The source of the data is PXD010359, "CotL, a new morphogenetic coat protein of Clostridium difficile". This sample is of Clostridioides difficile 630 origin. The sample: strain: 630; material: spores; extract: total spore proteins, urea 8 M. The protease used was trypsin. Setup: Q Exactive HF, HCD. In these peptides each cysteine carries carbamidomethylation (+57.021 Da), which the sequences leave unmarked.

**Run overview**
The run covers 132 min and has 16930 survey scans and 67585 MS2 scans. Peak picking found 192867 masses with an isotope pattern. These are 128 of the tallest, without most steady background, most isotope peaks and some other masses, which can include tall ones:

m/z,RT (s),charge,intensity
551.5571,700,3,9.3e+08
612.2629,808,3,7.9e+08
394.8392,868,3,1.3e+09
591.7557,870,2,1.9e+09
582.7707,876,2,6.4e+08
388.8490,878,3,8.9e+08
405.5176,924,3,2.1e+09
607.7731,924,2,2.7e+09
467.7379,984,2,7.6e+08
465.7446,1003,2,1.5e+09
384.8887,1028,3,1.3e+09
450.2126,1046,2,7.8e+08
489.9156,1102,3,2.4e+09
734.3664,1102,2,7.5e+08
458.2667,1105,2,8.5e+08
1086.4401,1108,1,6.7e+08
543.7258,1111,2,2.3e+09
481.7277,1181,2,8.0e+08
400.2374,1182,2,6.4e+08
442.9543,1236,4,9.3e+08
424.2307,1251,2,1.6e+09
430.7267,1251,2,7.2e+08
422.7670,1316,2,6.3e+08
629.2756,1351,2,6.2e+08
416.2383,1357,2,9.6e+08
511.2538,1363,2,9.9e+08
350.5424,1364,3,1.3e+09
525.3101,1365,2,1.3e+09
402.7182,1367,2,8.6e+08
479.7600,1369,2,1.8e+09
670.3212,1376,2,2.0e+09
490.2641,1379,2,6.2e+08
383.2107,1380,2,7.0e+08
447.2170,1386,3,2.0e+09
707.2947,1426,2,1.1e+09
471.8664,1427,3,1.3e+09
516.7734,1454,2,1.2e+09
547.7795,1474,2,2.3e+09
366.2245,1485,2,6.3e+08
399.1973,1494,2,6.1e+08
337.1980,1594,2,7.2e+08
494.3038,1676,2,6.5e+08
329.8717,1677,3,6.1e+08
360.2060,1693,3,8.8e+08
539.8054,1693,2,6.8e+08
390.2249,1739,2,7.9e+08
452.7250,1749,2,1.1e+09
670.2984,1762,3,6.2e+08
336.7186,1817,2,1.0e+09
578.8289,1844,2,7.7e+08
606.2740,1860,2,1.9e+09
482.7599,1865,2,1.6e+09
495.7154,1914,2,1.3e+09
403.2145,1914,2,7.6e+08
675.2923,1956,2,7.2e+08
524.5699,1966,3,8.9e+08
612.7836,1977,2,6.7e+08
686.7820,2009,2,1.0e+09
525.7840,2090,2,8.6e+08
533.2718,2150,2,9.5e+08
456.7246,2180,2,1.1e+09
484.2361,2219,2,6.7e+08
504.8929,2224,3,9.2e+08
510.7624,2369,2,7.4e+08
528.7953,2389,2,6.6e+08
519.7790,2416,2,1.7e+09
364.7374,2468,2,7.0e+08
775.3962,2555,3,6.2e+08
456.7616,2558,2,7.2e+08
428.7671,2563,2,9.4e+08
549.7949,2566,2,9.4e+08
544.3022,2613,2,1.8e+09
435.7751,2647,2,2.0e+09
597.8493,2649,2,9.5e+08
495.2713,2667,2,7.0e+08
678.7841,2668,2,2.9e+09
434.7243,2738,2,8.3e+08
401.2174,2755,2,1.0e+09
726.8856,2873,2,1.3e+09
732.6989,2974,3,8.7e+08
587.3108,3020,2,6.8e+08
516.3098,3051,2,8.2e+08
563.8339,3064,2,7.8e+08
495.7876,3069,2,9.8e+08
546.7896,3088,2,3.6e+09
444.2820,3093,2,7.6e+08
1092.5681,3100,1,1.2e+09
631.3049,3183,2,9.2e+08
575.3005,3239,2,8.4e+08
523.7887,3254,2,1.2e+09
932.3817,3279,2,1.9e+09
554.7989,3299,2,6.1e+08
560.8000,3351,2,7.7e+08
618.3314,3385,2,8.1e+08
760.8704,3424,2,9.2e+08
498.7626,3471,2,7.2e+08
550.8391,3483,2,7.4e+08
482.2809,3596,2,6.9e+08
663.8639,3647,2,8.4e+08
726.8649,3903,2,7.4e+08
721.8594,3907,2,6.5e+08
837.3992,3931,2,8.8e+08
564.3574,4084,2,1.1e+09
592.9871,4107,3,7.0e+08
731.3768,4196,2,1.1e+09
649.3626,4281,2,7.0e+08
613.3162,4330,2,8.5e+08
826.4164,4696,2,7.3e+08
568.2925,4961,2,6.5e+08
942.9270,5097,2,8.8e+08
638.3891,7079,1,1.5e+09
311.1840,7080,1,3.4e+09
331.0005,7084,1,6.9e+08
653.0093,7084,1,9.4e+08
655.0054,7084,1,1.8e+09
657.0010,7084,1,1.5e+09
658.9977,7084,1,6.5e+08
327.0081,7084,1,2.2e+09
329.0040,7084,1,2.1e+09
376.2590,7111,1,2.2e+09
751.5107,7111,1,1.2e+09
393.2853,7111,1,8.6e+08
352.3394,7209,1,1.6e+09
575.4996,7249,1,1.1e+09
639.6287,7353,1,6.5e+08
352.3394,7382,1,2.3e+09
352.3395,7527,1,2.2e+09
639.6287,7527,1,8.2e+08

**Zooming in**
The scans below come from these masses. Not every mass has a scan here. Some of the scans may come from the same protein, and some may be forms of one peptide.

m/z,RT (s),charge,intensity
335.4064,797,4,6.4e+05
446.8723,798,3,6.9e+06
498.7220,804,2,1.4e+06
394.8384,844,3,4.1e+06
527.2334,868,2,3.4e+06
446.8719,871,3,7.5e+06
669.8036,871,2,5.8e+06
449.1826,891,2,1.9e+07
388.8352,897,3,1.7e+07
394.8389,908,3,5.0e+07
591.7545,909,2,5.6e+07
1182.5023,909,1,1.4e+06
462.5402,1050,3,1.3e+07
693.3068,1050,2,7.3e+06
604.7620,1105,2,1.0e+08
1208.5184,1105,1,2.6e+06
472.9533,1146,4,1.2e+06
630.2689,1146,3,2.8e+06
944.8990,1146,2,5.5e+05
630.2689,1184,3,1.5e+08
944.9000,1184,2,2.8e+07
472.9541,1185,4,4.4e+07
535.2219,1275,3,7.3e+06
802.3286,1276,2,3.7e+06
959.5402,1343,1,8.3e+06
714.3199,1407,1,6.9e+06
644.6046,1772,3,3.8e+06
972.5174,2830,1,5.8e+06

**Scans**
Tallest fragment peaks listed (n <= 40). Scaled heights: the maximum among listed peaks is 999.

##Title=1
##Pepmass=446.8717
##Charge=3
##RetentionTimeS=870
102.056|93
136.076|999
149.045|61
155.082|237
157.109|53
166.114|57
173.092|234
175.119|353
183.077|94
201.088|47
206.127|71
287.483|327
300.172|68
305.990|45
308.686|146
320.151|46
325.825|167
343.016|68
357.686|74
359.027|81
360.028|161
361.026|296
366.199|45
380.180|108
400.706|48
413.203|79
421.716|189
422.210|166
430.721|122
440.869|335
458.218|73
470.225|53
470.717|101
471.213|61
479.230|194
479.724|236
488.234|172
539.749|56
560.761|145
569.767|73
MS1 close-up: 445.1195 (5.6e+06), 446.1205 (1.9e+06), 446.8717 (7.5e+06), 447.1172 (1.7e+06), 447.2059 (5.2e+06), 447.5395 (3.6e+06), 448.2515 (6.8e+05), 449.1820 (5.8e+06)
Possible sequences:
- EAYDEDRERR | very high
Protein: Uncharacterized protein (CD630_15810, Q186D6)
What each peak is: y1 at 175.119 | y2++ at 166.114 | y4++ at 308.686 | y5++ at 366.199 | y6++ at 430.721 | y7++ at 488.234 | y7+++ at 325.825 | y8++ at 569.767 | y8+++ at 380.180 | b2 at 201.088 | y1-H2O at 157.109 | y4-NH3++ at 300.172 | y5-NH3++ at 357.686 | y6-H2O++ at 421.716 | y6-NH3++ at 422.210 | y7-H2O++ at 479.230 | y7-NH3++ at 479.724 | y8-H2O++ at 560.761 | b2-H2O at 183.077 | a1 at 102.056 | a2 at 173.092 | parent-H2O+++ at 440.869 | immonium Y at 136.076

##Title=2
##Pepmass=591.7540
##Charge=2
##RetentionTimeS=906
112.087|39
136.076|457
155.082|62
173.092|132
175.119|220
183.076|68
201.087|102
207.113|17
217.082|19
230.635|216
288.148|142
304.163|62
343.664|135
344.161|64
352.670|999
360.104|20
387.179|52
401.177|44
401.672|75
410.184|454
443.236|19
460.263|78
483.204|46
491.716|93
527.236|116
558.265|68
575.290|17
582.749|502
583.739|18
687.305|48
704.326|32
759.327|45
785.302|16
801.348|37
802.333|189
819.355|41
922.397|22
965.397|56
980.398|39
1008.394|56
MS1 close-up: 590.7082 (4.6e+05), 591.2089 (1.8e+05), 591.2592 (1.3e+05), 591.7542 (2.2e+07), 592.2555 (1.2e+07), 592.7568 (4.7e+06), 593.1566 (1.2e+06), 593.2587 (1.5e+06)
Relative to scan 1, this peptide measures about 156.10 Da lighter. The peaks in common include scan 1's b2 and y1. Moved by the same mass, divided by the ion's charge: that scan's y5++ to 288.148 (y4++ here), y6++ to 352.670 (y5++ here), y7++ to 410.184 (y6++ here), y8++ to 491.716 (y7++ here).
Possible sequences:
- EAYDEDRER | very high
Protein: Uncharacterized protein (CD630_15810, Q186D6)
What each peak is: y1 at 175.119 | y2 at 304.163 | y3 at 460.263 | y4 at 575.290 | y4++ at 288.148 | y5 at 704.326 | y5++ at 352.670 | y6 at 819.355 | y6++ at 410.184 | y7++ at 491.716 | y8++ at 527.236 | b2 at 201.087 | b8 at 1008.394 | y3-NH3 at 443.236 | y4-NH3 at 558.265 | y5-NH3 at 687.305 | y5-H2O++ at 343.664 | y5-NH3++ at 344.161 | y6-H2O at 801.348 | y6-NH3 at 802.333 | y6-H2O++ at 401.177 | y6-NH3++ at 401.672 | y7-NH3 at 965.397 | y7-NH3++ at 483.204 | b2-H2O at 183.076 | a2 at 173.092 | a8 at 980.398 | parent-H2O++ at 582.749 | internal-DED at 360.104 | immonium R-NH3 at 112.087 | immonium Y at 136.076

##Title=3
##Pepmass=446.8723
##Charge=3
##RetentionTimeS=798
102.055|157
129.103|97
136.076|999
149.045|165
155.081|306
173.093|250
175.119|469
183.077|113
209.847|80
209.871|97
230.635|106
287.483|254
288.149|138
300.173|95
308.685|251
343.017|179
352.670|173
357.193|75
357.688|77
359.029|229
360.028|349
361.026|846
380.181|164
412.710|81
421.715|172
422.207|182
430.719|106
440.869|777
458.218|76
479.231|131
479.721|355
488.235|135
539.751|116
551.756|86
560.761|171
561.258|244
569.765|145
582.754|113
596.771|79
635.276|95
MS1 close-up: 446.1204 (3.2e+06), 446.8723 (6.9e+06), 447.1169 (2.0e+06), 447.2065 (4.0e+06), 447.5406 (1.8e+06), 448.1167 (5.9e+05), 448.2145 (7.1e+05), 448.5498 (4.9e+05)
Same precursor as scan 1. Recurring here: scan 1's y1, y4++, y6++, y7++, y8++ and y8+++.
Possible sequences:
- EAYDEDRERR | very high
Protein: Uncharacterized protein (CD630_15810, Q186D6)
What each peak is: y1 at 175.119 | y3++ at 230.635 | y4++ at 308.685 | y6++ at 430.719 | y7++ at 488.235 | y8++ at 569.765 | y8+++ at 380.181 | b9++ at 582.754 | y4-NH3++ at 300.173 | y5-H2O++ at 357.193 | y5-NH3++ at 357.688 | y6-H2O++ at 421.715 | y6-NH3++ at 422.207 | y7-H2O++ at 479.231 | y7-NH3++ at 479.721 | y8-H2O++ at 560.761 | y8-NH3++ at 561.258 | y9-NH3++ at 596.771 | b2-H2O at 183.077 | a1 at 102.055 | a2 at 173.093 | parent-H2O+++ at 440.869 | immonium Y at 136.076

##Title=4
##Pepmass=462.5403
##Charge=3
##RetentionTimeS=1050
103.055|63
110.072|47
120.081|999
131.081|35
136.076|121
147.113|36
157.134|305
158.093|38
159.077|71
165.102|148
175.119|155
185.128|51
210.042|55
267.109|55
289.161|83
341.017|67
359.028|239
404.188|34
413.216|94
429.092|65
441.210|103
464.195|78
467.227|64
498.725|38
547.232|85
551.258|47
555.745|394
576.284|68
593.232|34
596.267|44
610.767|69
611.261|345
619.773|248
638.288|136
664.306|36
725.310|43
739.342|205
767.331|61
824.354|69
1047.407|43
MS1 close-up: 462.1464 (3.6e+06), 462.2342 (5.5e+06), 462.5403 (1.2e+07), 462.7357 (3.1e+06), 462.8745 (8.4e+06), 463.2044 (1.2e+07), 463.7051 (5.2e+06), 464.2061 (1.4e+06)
Possible sequences:
- FQNDREEYER | very high
Protein: Uncharacterized protein (CD630_15810, Q186D6)
What each peak is: y1 at 175.119 | y3 at 467.227 | y4 at 596.267 | y5 at 725.310 | y6++ at 441.210 | y7++ at 498.725 | y8++ at 555.745 | y9++ at 619.773 | y1-NH3 at 158.093 | y8-NH3++ at 547.232 | y9-H2O++ at 610.767 | y9-NH3++ at 611.261 | immonium F at 120.081 | immonium Y at 136.076

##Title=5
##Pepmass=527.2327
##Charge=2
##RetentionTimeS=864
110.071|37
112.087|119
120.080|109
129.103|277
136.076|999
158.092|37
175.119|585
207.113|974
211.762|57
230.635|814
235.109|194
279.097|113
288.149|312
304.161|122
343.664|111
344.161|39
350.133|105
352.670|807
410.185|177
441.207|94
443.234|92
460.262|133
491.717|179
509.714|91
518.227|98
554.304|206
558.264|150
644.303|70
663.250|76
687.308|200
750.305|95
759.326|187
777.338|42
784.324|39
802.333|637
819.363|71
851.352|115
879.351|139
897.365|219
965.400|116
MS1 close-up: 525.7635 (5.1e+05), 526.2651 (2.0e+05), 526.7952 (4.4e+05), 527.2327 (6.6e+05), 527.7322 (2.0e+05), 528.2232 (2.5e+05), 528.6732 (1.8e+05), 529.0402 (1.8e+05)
Compared with scan 2, this peptide measures about 129.04 Da lighter. The peaks in common include scan 2's y1, y2, y3, y4++, y5++, y6, y6++ and y7++. Moved by the same mass: scan 2's b8 to 879.351 (b7 here).
Possible sequences:
- AYDEDRER | very high
Protein: Uncharacterized protein (CD630_15810, Q186D6)
What each peak is: y1 at 175.119 | y2 at 304.161 | y3 at 460.262 | y4++ at 288.149 | y5++ at 352.670 | y6 at 819.363 | y6++ at 410.185 | y7++ at 491.717 | b2 at 235.109 | b3 at 350.133 | b6 at 750.305 | b7 at 879.351 | y1-NH3 at 158.092 | y3-NH3 at 443.234 | y4-NH3 at 558.264 | y5-NH3 at 687.308 | y5-H2O++ at 343.664 | y5-NH3++ at 344.161 | y6-NH3 at 802.333 | y7-NH3 at 965.400 | a2 at 207.113 | a7 at 851.352 | parent-H2O++ at 518.227 | internal-YD at 279.097 | immonium R-NH3 at 112.087 | immonium Y at 136.076

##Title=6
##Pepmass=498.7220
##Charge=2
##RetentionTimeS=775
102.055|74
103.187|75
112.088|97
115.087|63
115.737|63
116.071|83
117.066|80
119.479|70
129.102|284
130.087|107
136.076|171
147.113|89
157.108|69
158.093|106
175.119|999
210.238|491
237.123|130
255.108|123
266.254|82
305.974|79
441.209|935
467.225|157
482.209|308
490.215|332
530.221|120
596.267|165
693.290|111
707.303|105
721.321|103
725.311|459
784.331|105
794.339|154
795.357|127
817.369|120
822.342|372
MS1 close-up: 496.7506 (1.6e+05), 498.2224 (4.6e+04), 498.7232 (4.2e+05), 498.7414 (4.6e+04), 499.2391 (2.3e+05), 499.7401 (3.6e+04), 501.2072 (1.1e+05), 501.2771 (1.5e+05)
Compared with scan 4, the neutral mass is about 389.17 Da lighter. The peaks in common include that scan's y1, y3, y4, y5 and y6++.
Possible sequences:
- DREEYER | very high
Protein: Uncharacterized protein (CD630_15810, Q186D6)
What each peak is: y1 at 175.119 | y3 at 467.225 | y4 at 596.267 | y5 at 725.311 | y6++ at 441.209 | b4 at 530.221 | b5 at 693.290 | y1-H2O at 157.108 | y1-NH3 at 158.093 | y5-H2O at 707.303 | b2-NH3 at 255.108 | immonium E at 102.055 | immonium R-NH3 at 112.088 | immonium Y at 136.076

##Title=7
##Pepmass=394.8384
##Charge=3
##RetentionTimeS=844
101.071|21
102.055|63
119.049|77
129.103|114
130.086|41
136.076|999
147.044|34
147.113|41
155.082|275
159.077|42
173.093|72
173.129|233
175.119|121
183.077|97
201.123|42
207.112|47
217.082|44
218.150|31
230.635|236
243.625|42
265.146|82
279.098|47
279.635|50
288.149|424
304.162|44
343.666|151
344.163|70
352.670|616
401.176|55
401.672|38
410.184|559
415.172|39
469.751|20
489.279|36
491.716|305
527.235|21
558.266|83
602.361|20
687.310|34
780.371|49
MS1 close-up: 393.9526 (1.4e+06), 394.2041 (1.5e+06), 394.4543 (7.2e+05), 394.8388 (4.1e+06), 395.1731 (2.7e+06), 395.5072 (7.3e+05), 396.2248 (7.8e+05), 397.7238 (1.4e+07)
Same neutral mass as scan 2, at another charge. Recurring here: that scan's y1, y2, y4++, y5++, y6++, y7++ and y8++.
Possible sequences:
- EAYDEDRER | very high
Protein: Uncharacterized protein (CD630_15810, Q186D6)
What each peak is: y1 at 175.119 | y2 at 304.162 | y3++ at 230.635 | y4++ at 288.149 | y5++ at 352.670 | y6++ at 410.184 | y7++ at 491.716 | y8++ at 527.235 | y4-NH3 at 558.266 | y4-NH3++ at 279.635 | y5-NH3 at 687.310 | y5-H2O++ at 343.666 | y6-H2O++ at 401.176 | y6-NH3++ at 401.672 | b2-H2O at 183.077 | a1 at 102.055 | a2 at 173.093 | internal-YD at 279.098 | immonium Y at 136.076

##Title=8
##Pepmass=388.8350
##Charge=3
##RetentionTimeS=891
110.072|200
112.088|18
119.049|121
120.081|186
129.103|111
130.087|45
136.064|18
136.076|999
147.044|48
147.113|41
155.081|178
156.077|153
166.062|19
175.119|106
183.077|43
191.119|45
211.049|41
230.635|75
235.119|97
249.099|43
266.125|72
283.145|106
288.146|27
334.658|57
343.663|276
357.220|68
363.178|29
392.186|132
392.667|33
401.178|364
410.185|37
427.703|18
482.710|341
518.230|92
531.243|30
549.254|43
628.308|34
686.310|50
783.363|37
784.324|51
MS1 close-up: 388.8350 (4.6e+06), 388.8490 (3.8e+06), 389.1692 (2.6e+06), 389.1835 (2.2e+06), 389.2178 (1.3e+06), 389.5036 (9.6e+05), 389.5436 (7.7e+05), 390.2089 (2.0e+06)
Possible sequences:
- EAYDE(-h2o)DRER | low
- EAYDED(-h2o)RER | low
The peaks do not settle the modification site.
Protein: Uncharacterized protein (CD630_15810, Q186D6)
What each peak is (first sequence): y1 at 175.119 | y3++ at 230.635 | y4++ at 288.146 | y5++ at 343.663 | y6++ at 401.178 | y7++ at 482.710 | y8++ at 518.230 | y5-H2O++ at 334.658 | y6-NH3 at 784.324 | y6-NH3++ at 392.667 | b2-H2O at 183.077 | immonium R-NH3 at 112.088 | immonium Y at 136.076

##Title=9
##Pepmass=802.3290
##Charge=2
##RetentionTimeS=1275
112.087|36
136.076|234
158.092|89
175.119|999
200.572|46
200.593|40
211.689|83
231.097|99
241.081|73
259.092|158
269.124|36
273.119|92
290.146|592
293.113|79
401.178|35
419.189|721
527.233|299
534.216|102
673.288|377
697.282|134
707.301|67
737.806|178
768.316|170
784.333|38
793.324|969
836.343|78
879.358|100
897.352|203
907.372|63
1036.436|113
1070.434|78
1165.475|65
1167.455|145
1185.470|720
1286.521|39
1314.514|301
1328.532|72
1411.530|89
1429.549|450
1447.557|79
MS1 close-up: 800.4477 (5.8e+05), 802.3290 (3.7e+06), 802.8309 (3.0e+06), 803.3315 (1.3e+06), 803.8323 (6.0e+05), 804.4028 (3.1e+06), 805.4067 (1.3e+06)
Possible sequences:
- EEYEREAYDEDR | very high
Protein: Uncharacterized protein (CD630_15810, Q186D6)
What each peak is: y1 at 175.119 | y2 at 290.146 | y3 at 419.189 | y4 at 534.216 | y5 at 697.282 | y6 at 768.316 | y7 at 897.352 | y8++ at 527.233 | y10++ at 673.288 | y11++ at 737.806 | b2 at 259.092 | b5 at 707.301 | b6 at 836.343 | b7 at 907.372 | b8 at 1070.434 | b9 at 1185.470 | b10 at 1314.514 | b11 at 1429.549 | y1-NH3 at 158.092 | y2-NH3 at 273.119 | y3-H2O at 401.178 | y8-NH3 at 1036.436 | y9-NH3 at 1165.475 | y10-NH3 at 1328.532 | b2-H2O at 241.081 | b9-H2O at 1167.455 | b11-H2O at 1411.530 | a2 at 231.097 | a10 at 1286.521 | parent-H2O++ at 793.324 | internal-EY at 293.113 | immonium R-NH3 at 112.087 | immonium Y at 136.076

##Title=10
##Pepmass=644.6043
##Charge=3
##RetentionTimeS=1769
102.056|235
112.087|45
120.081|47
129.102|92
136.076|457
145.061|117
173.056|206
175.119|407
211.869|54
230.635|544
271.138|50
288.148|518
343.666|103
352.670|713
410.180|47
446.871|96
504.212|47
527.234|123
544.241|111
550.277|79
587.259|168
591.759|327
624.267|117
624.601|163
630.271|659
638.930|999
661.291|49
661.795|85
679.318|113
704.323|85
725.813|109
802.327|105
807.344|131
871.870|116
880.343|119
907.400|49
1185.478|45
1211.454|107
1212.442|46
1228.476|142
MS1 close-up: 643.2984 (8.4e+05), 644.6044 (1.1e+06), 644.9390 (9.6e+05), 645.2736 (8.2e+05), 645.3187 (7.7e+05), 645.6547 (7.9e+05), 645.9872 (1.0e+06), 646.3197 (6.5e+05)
Relative to scan 2, this peptide measures about 749.30 Da heavier. Recurring here: that scan's y1, y4++, y5++, y6++ and y8++.
Possible sequences:
- (carb)-EEYEREAYDEDRER | high
Protein: Uncharacterized protein (CD630_15810, Q186D6)
What each peak is: y1 at 175.119 | y3++ at 230.635 | y4++ at 288.148 | y5++ at 352.670 | y6++ at 410.180 | y8++ at 527.234 | y9++ at 591.759 | y12+++ at 544.241 | y13+++ at 587.259 | b1 at 173.056 | b9 at 1228.476 | y5-H2O++ at 343.666 | y6-NH3 at 802.327 | y10-NH3++ at 661.291 | y11-NH3++ at 725.813 | y12-NH3++ at 807.344 | y13-NH3++ at 871.870 | b9-NH3 at 1211.454 | a1 at 145.061 | parent-NH3+++ at 638.930 | immonium E at 102.056 | immonium R-NH3 at 112.087 | immonium Y at 136.076

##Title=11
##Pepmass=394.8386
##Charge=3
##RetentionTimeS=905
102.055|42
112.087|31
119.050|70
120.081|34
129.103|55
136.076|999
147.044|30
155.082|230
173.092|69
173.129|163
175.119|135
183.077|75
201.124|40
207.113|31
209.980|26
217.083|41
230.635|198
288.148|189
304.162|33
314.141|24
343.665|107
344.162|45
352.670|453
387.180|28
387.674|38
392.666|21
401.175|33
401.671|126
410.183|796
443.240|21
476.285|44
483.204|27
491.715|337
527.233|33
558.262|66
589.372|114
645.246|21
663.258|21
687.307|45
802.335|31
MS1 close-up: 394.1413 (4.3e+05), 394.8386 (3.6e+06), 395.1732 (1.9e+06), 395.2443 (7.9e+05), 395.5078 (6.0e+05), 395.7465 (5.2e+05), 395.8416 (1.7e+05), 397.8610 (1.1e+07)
Same neutral mass as scan 2, at another charge and at about the same time. Recurring here: scan 2's y1, y2, y4++, y5++, y6++, y7++ and y8++.
Possible sequences:
- EAYDEDRER | very high
Protein: Uncharacterized protein (CD630_15810, Q186D6)
What each peak is: y1 at 175.119 | y2 at 304.162 | y3++ at 230.635 | y4++ at 288.148 | y5++ at 352.670 | y6++ at 410.183 | y7++ at 491.715 | y8++ at 527.233 | y3-NH3 at 443.240 | y4-NH3 at 558.262 | y5-NH3 at 687.307 | y5-H2O++ at 343.665 | y6-NH3 at 802.335 | y6-H2O++ at 401.175 | y6-NH3++ at 401.671 | y7-NH3++ at 483.204 | b2-H2O at 183.077 | a1 at 102.055 | a2 at 173.092 | immonium R-NH3 at 112.087 | immonium Y at 136.076

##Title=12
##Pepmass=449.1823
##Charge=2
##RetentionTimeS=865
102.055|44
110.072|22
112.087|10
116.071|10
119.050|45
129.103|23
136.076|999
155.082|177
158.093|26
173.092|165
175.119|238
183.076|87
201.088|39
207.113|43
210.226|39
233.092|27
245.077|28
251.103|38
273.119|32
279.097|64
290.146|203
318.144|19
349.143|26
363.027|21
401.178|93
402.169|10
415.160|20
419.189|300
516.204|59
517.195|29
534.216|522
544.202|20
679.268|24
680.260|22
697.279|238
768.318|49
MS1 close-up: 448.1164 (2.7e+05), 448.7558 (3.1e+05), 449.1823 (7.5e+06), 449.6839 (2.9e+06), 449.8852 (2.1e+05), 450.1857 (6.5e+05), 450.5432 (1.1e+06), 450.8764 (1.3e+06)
Against scan 2, this peptide measures about 285.14 Da lighter. Recurring here: scan 2's b2 and y1. Moved by the same mass, divided by the ion's charge: that scan's y4 to 290.146 (y2 here), y5 to 419.189 (y3 here), y6 to 534.216 (y4 here), y7++ to 349.143 (y5++ here).
Possible sequences:
- EAYDEDR | very high
Protein: Uncharacterized protein (CD630_15810, Q186D6)
What each peak is: y1 at 175.119 | y2 at 290.146 | y3 at 419.189 | y4 at 534.216 | y5 at 697.279 | y5++ at 349.143 | y6 at 768.318 | b2 at 201.088 | y1-NH3 at 158.093 | y2-NH3 at 273.119 | y3-H2O at 401.178 | y4-H2O at 516.204 | y4-NH3 at 517.195 | y5-H2O at 679.268 | y5-NH3 at 680.260 | b2-H2O at 183.076 | a1 at 102.055 | a2 at 173.092 | internal-DE at 245.077 | internal-YD-CO at 251.103 | internal-YD at 279.097 | immonium R-NH3 at 112.087 | immonium Y at 136.076

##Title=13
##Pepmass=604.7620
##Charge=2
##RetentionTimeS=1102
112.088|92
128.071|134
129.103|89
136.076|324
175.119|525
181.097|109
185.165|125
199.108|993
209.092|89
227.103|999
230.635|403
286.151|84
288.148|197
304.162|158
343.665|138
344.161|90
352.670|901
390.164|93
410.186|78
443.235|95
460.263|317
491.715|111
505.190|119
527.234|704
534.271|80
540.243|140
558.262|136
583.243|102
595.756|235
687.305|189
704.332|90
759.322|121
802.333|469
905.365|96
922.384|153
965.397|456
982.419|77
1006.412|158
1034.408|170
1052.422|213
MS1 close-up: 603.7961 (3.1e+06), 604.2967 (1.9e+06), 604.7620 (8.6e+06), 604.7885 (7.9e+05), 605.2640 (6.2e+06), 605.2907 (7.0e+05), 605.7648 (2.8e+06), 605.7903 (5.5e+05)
Against scan 11, this peptide measures about 26.02 Da heavier. Recurring here: that scan's y1, y2, y4++, y5++, y6++, y7++ and y8++.
Possible sequences:
- (+26)-EAYDEDRER | high
Protein: Uncharacterized protein (CD630_15810, Q186D6)
What each peak is: y1 at 175.119 | y2 at 304.162 | y3 at 460.263 | y4++ at 288.148 | y5 at 704.332 | y5++ at 352.670 | y6++ at 410.186 | y7 at 982.419 | y7++ at 491.715 | y8++ at 527.234 | b2 at 227.103 | b3 at 390.164 | b4 at 505.190 | b7 at 905.365 | b8 at 1034.408 | y2-H2O at 286.151 | y3-NH3 at 443.235 | y4-NH3 at 558.262 | y5-NH3 at 687.305 | y5-H2O++ at 343.665 | y6-NH3 at 802.333 | y7-NH3 at 965.397 | b2-H2O at 209.092 | a1 at 128.071 | a2 at 199.108 | a8 at 1006.412 | parent-H2O++ at 595.756 | immonium R-NH3 at 112.088 | immonium Y at 136.076

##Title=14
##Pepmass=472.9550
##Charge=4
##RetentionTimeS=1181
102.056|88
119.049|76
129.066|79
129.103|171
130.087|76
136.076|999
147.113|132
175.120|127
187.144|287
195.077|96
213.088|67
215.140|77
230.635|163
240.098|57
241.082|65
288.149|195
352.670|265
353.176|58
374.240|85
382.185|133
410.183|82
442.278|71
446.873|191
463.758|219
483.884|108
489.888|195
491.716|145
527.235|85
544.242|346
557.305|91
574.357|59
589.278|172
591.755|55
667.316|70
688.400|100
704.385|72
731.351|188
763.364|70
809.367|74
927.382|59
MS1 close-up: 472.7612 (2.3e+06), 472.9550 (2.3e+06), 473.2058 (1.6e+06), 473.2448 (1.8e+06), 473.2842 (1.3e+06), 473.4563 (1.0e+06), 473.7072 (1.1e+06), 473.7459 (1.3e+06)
Against scan 10, the neutral mass is about 43.00 Da lighter. Shared peaks include that scan's y1, y3++, y4++, y5++, y6++, y8++, y9++ and y12+++.
Possible sequences:
- EEYEREAYDEDRER | very high
Protein: Uncharacterized protein (CD630_15810, Q186D6)
What each peak is: y1 at 175.120 | y3++ at 230.635 | y4++ at 288.149 | y5++ at 352.670 | y6++ at 410.183 | y7++ at 491.716 | y8++ at 527.235 | y9++ at 591.755 | y10+++ at 446.873 | y11+++ at 489.888 | y12+++ at 544.242 | b2-H2O at 241.082 | a1 at 102.056 | immonium Y at 136.076

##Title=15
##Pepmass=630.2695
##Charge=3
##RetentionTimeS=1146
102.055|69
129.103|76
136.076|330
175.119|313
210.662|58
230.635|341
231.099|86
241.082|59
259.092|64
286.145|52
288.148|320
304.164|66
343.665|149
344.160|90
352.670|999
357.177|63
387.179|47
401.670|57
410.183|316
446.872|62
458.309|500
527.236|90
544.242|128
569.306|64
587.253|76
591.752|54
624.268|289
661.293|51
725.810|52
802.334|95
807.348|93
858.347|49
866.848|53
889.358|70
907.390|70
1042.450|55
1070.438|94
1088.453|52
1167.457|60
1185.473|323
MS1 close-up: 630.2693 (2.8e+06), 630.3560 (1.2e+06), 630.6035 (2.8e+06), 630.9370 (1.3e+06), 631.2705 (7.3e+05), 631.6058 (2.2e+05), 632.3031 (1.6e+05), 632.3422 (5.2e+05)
Same neutral mass as scan 14, at another charge. Recurring here: that scan's y1, y3++, y4++, y5++, y6++, y8++, y9++ and y12+++.
Possible sequences:
- EEYEREAYDEDRER | very high
Protein: Uncharacterized protein (CD630_15810, Q186D6)
What each peak is: y1 at 175.119 | y2 at 304.164 | y3++ at 230.635 | y4++ at 288.148 | y5++ at 352.670 | y6++ at 410.183 | y8++ at 527.236 | y9++ at 591.752 | y12+++ at 544.242 | y13+++ at 587.253 | b2 at 259.092 | b7 at 907.390 | b8 at 1070.438 | b9 at 1185.473 | y5-H2O++ at 343.665 | y5-NH3++ at 344.160 | y6-NH3 at 802.334 | y6-NH3++ at 401.670 | y10-NH3++ at 661.293 | y11-NH3++ at 725.810 | y12-NH3++ at 807.348 | b2-H2O at 241.082 | b7-H2O at 889.358 | b9-H2O at 1167.457 | a1 at 102.055 | a2 at 231.099 | a8 at 1042.450 | parent-H2O+++ at 624.268 | immonium Y at 136.076

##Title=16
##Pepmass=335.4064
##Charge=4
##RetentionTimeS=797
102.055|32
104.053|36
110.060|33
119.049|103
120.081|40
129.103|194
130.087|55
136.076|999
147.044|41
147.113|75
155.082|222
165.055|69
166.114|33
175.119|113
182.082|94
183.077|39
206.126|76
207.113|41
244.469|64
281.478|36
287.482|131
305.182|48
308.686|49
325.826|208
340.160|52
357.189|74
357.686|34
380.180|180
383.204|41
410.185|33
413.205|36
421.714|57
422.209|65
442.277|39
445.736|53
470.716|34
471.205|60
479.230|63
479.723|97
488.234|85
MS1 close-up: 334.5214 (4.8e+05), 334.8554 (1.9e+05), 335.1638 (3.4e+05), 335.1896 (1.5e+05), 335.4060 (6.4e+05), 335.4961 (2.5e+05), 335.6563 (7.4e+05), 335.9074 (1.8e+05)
The same neutral mass as scan 3, at another charge and at about the same time. The peaks in common include that scan's y1, y4++, y7++ and y8+++.
Possible sequences:
- EAYDEDRERR | very high
Protein: Uncharacterized protein (CD630_15810, Q186D6)
What each peak is: y1 at 175.119 | y2++ at 166.114 | y4++ at 308.686 | y4+++ at 206.126 | y5+++ at 244.469 | y6+++ at 287.482 | y7++ at 488.234 | y7+++ at 325.826 | y8+++ at 380.180 | y5-NH3++ at 357.686 | y6-H2O++ at 421.714 | y6-NH3++ at 422.209 | y7-H2O++ at 479.230 | y7-NH3++ at 479.723 | b2-H2O at 183.077 | a1 at 102.055 | immonium Y at 136.076

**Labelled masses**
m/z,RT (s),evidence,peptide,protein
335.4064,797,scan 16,EAYDEDRERR,Uncharacterized protein (Q186D6)
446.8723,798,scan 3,EAYDEDRERR,Uncharacterized protein (Q186D6)
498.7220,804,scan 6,DREEYER,Uncharacterized protein (Q186D6)
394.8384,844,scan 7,EAYDEDRER,Uncharacterized protein (Q186D6)
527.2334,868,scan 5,AYDEDRER,Uncharacterized protein (Q186D6)
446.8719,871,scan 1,EAYDEDRERR,Uncharacterized protein (Q186D6)
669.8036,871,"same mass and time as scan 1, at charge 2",EAYDEDRERR,Uncharacterized protein (Q186D6)
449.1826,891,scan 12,EAYDEDR,Uncharacterized protein (Q186D6)
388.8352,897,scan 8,EAYDE(-h2o)DRER (site uncertain),Uncharacterized protein (Q186D6)
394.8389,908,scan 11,EAYDEDRER,Uncharacterized protein (Q186D6)
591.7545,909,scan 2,EAYDEDRER,Uncharacterized protein (Q186D6)
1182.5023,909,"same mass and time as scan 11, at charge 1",EAYDEDRER,Uncharacterized protein (Q186D6)
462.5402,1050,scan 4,FQNDREEYER,Uncharacterized protein (Q186D6)
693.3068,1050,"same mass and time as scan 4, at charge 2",FQNDREEYER,Uncharacterized protein (Q186D6)
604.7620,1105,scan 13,(+26)-EAYDEDRER,Uncharacterized protein (Q186D6)
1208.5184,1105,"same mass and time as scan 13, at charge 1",(+26)-EAYDEDRER,Uncharacterized protein (Q186D6)
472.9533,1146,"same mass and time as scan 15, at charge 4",EEYEREAYDEDRER,Uncharacterized protein (Q186D6)
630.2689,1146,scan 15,EEYEREAYDEDRER,Uncharacterized protein (Q186D6)
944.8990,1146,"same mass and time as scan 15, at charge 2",EEYEREAYDEDRER,Uncharacterized protein (Q186D6)
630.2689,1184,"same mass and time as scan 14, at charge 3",EEYEREAYDEDRER,Uncharacterized protein (Q186D6)
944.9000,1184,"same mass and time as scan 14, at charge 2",EEYEREAYDEDRER,Uncharacterized protein (Q186D6)
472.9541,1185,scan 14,EEYEREAYDEDRER,Uncharacterized protein (Q186D6)
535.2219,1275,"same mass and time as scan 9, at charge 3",EEYEREAYDEDR,Uncharacterized protein (Q186D6)
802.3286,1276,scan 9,EEYEREAYDEDR,Uncharacterized protein (Q186D6)
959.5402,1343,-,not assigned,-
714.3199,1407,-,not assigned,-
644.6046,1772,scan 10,(carb)-EEYEREAYDEDRER,Uncharacterized protein (Q186D6)
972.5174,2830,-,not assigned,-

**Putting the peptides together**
- Scans 1, 2, 3, 4, 5, 6, 7, 8, 9, 10, 11, 12, 13, 14, 15 and 16: 8 peptides of Uncharacterized protein (CD630_15810, Q186D6). These scans cover residues 22-41 of its 160 residues.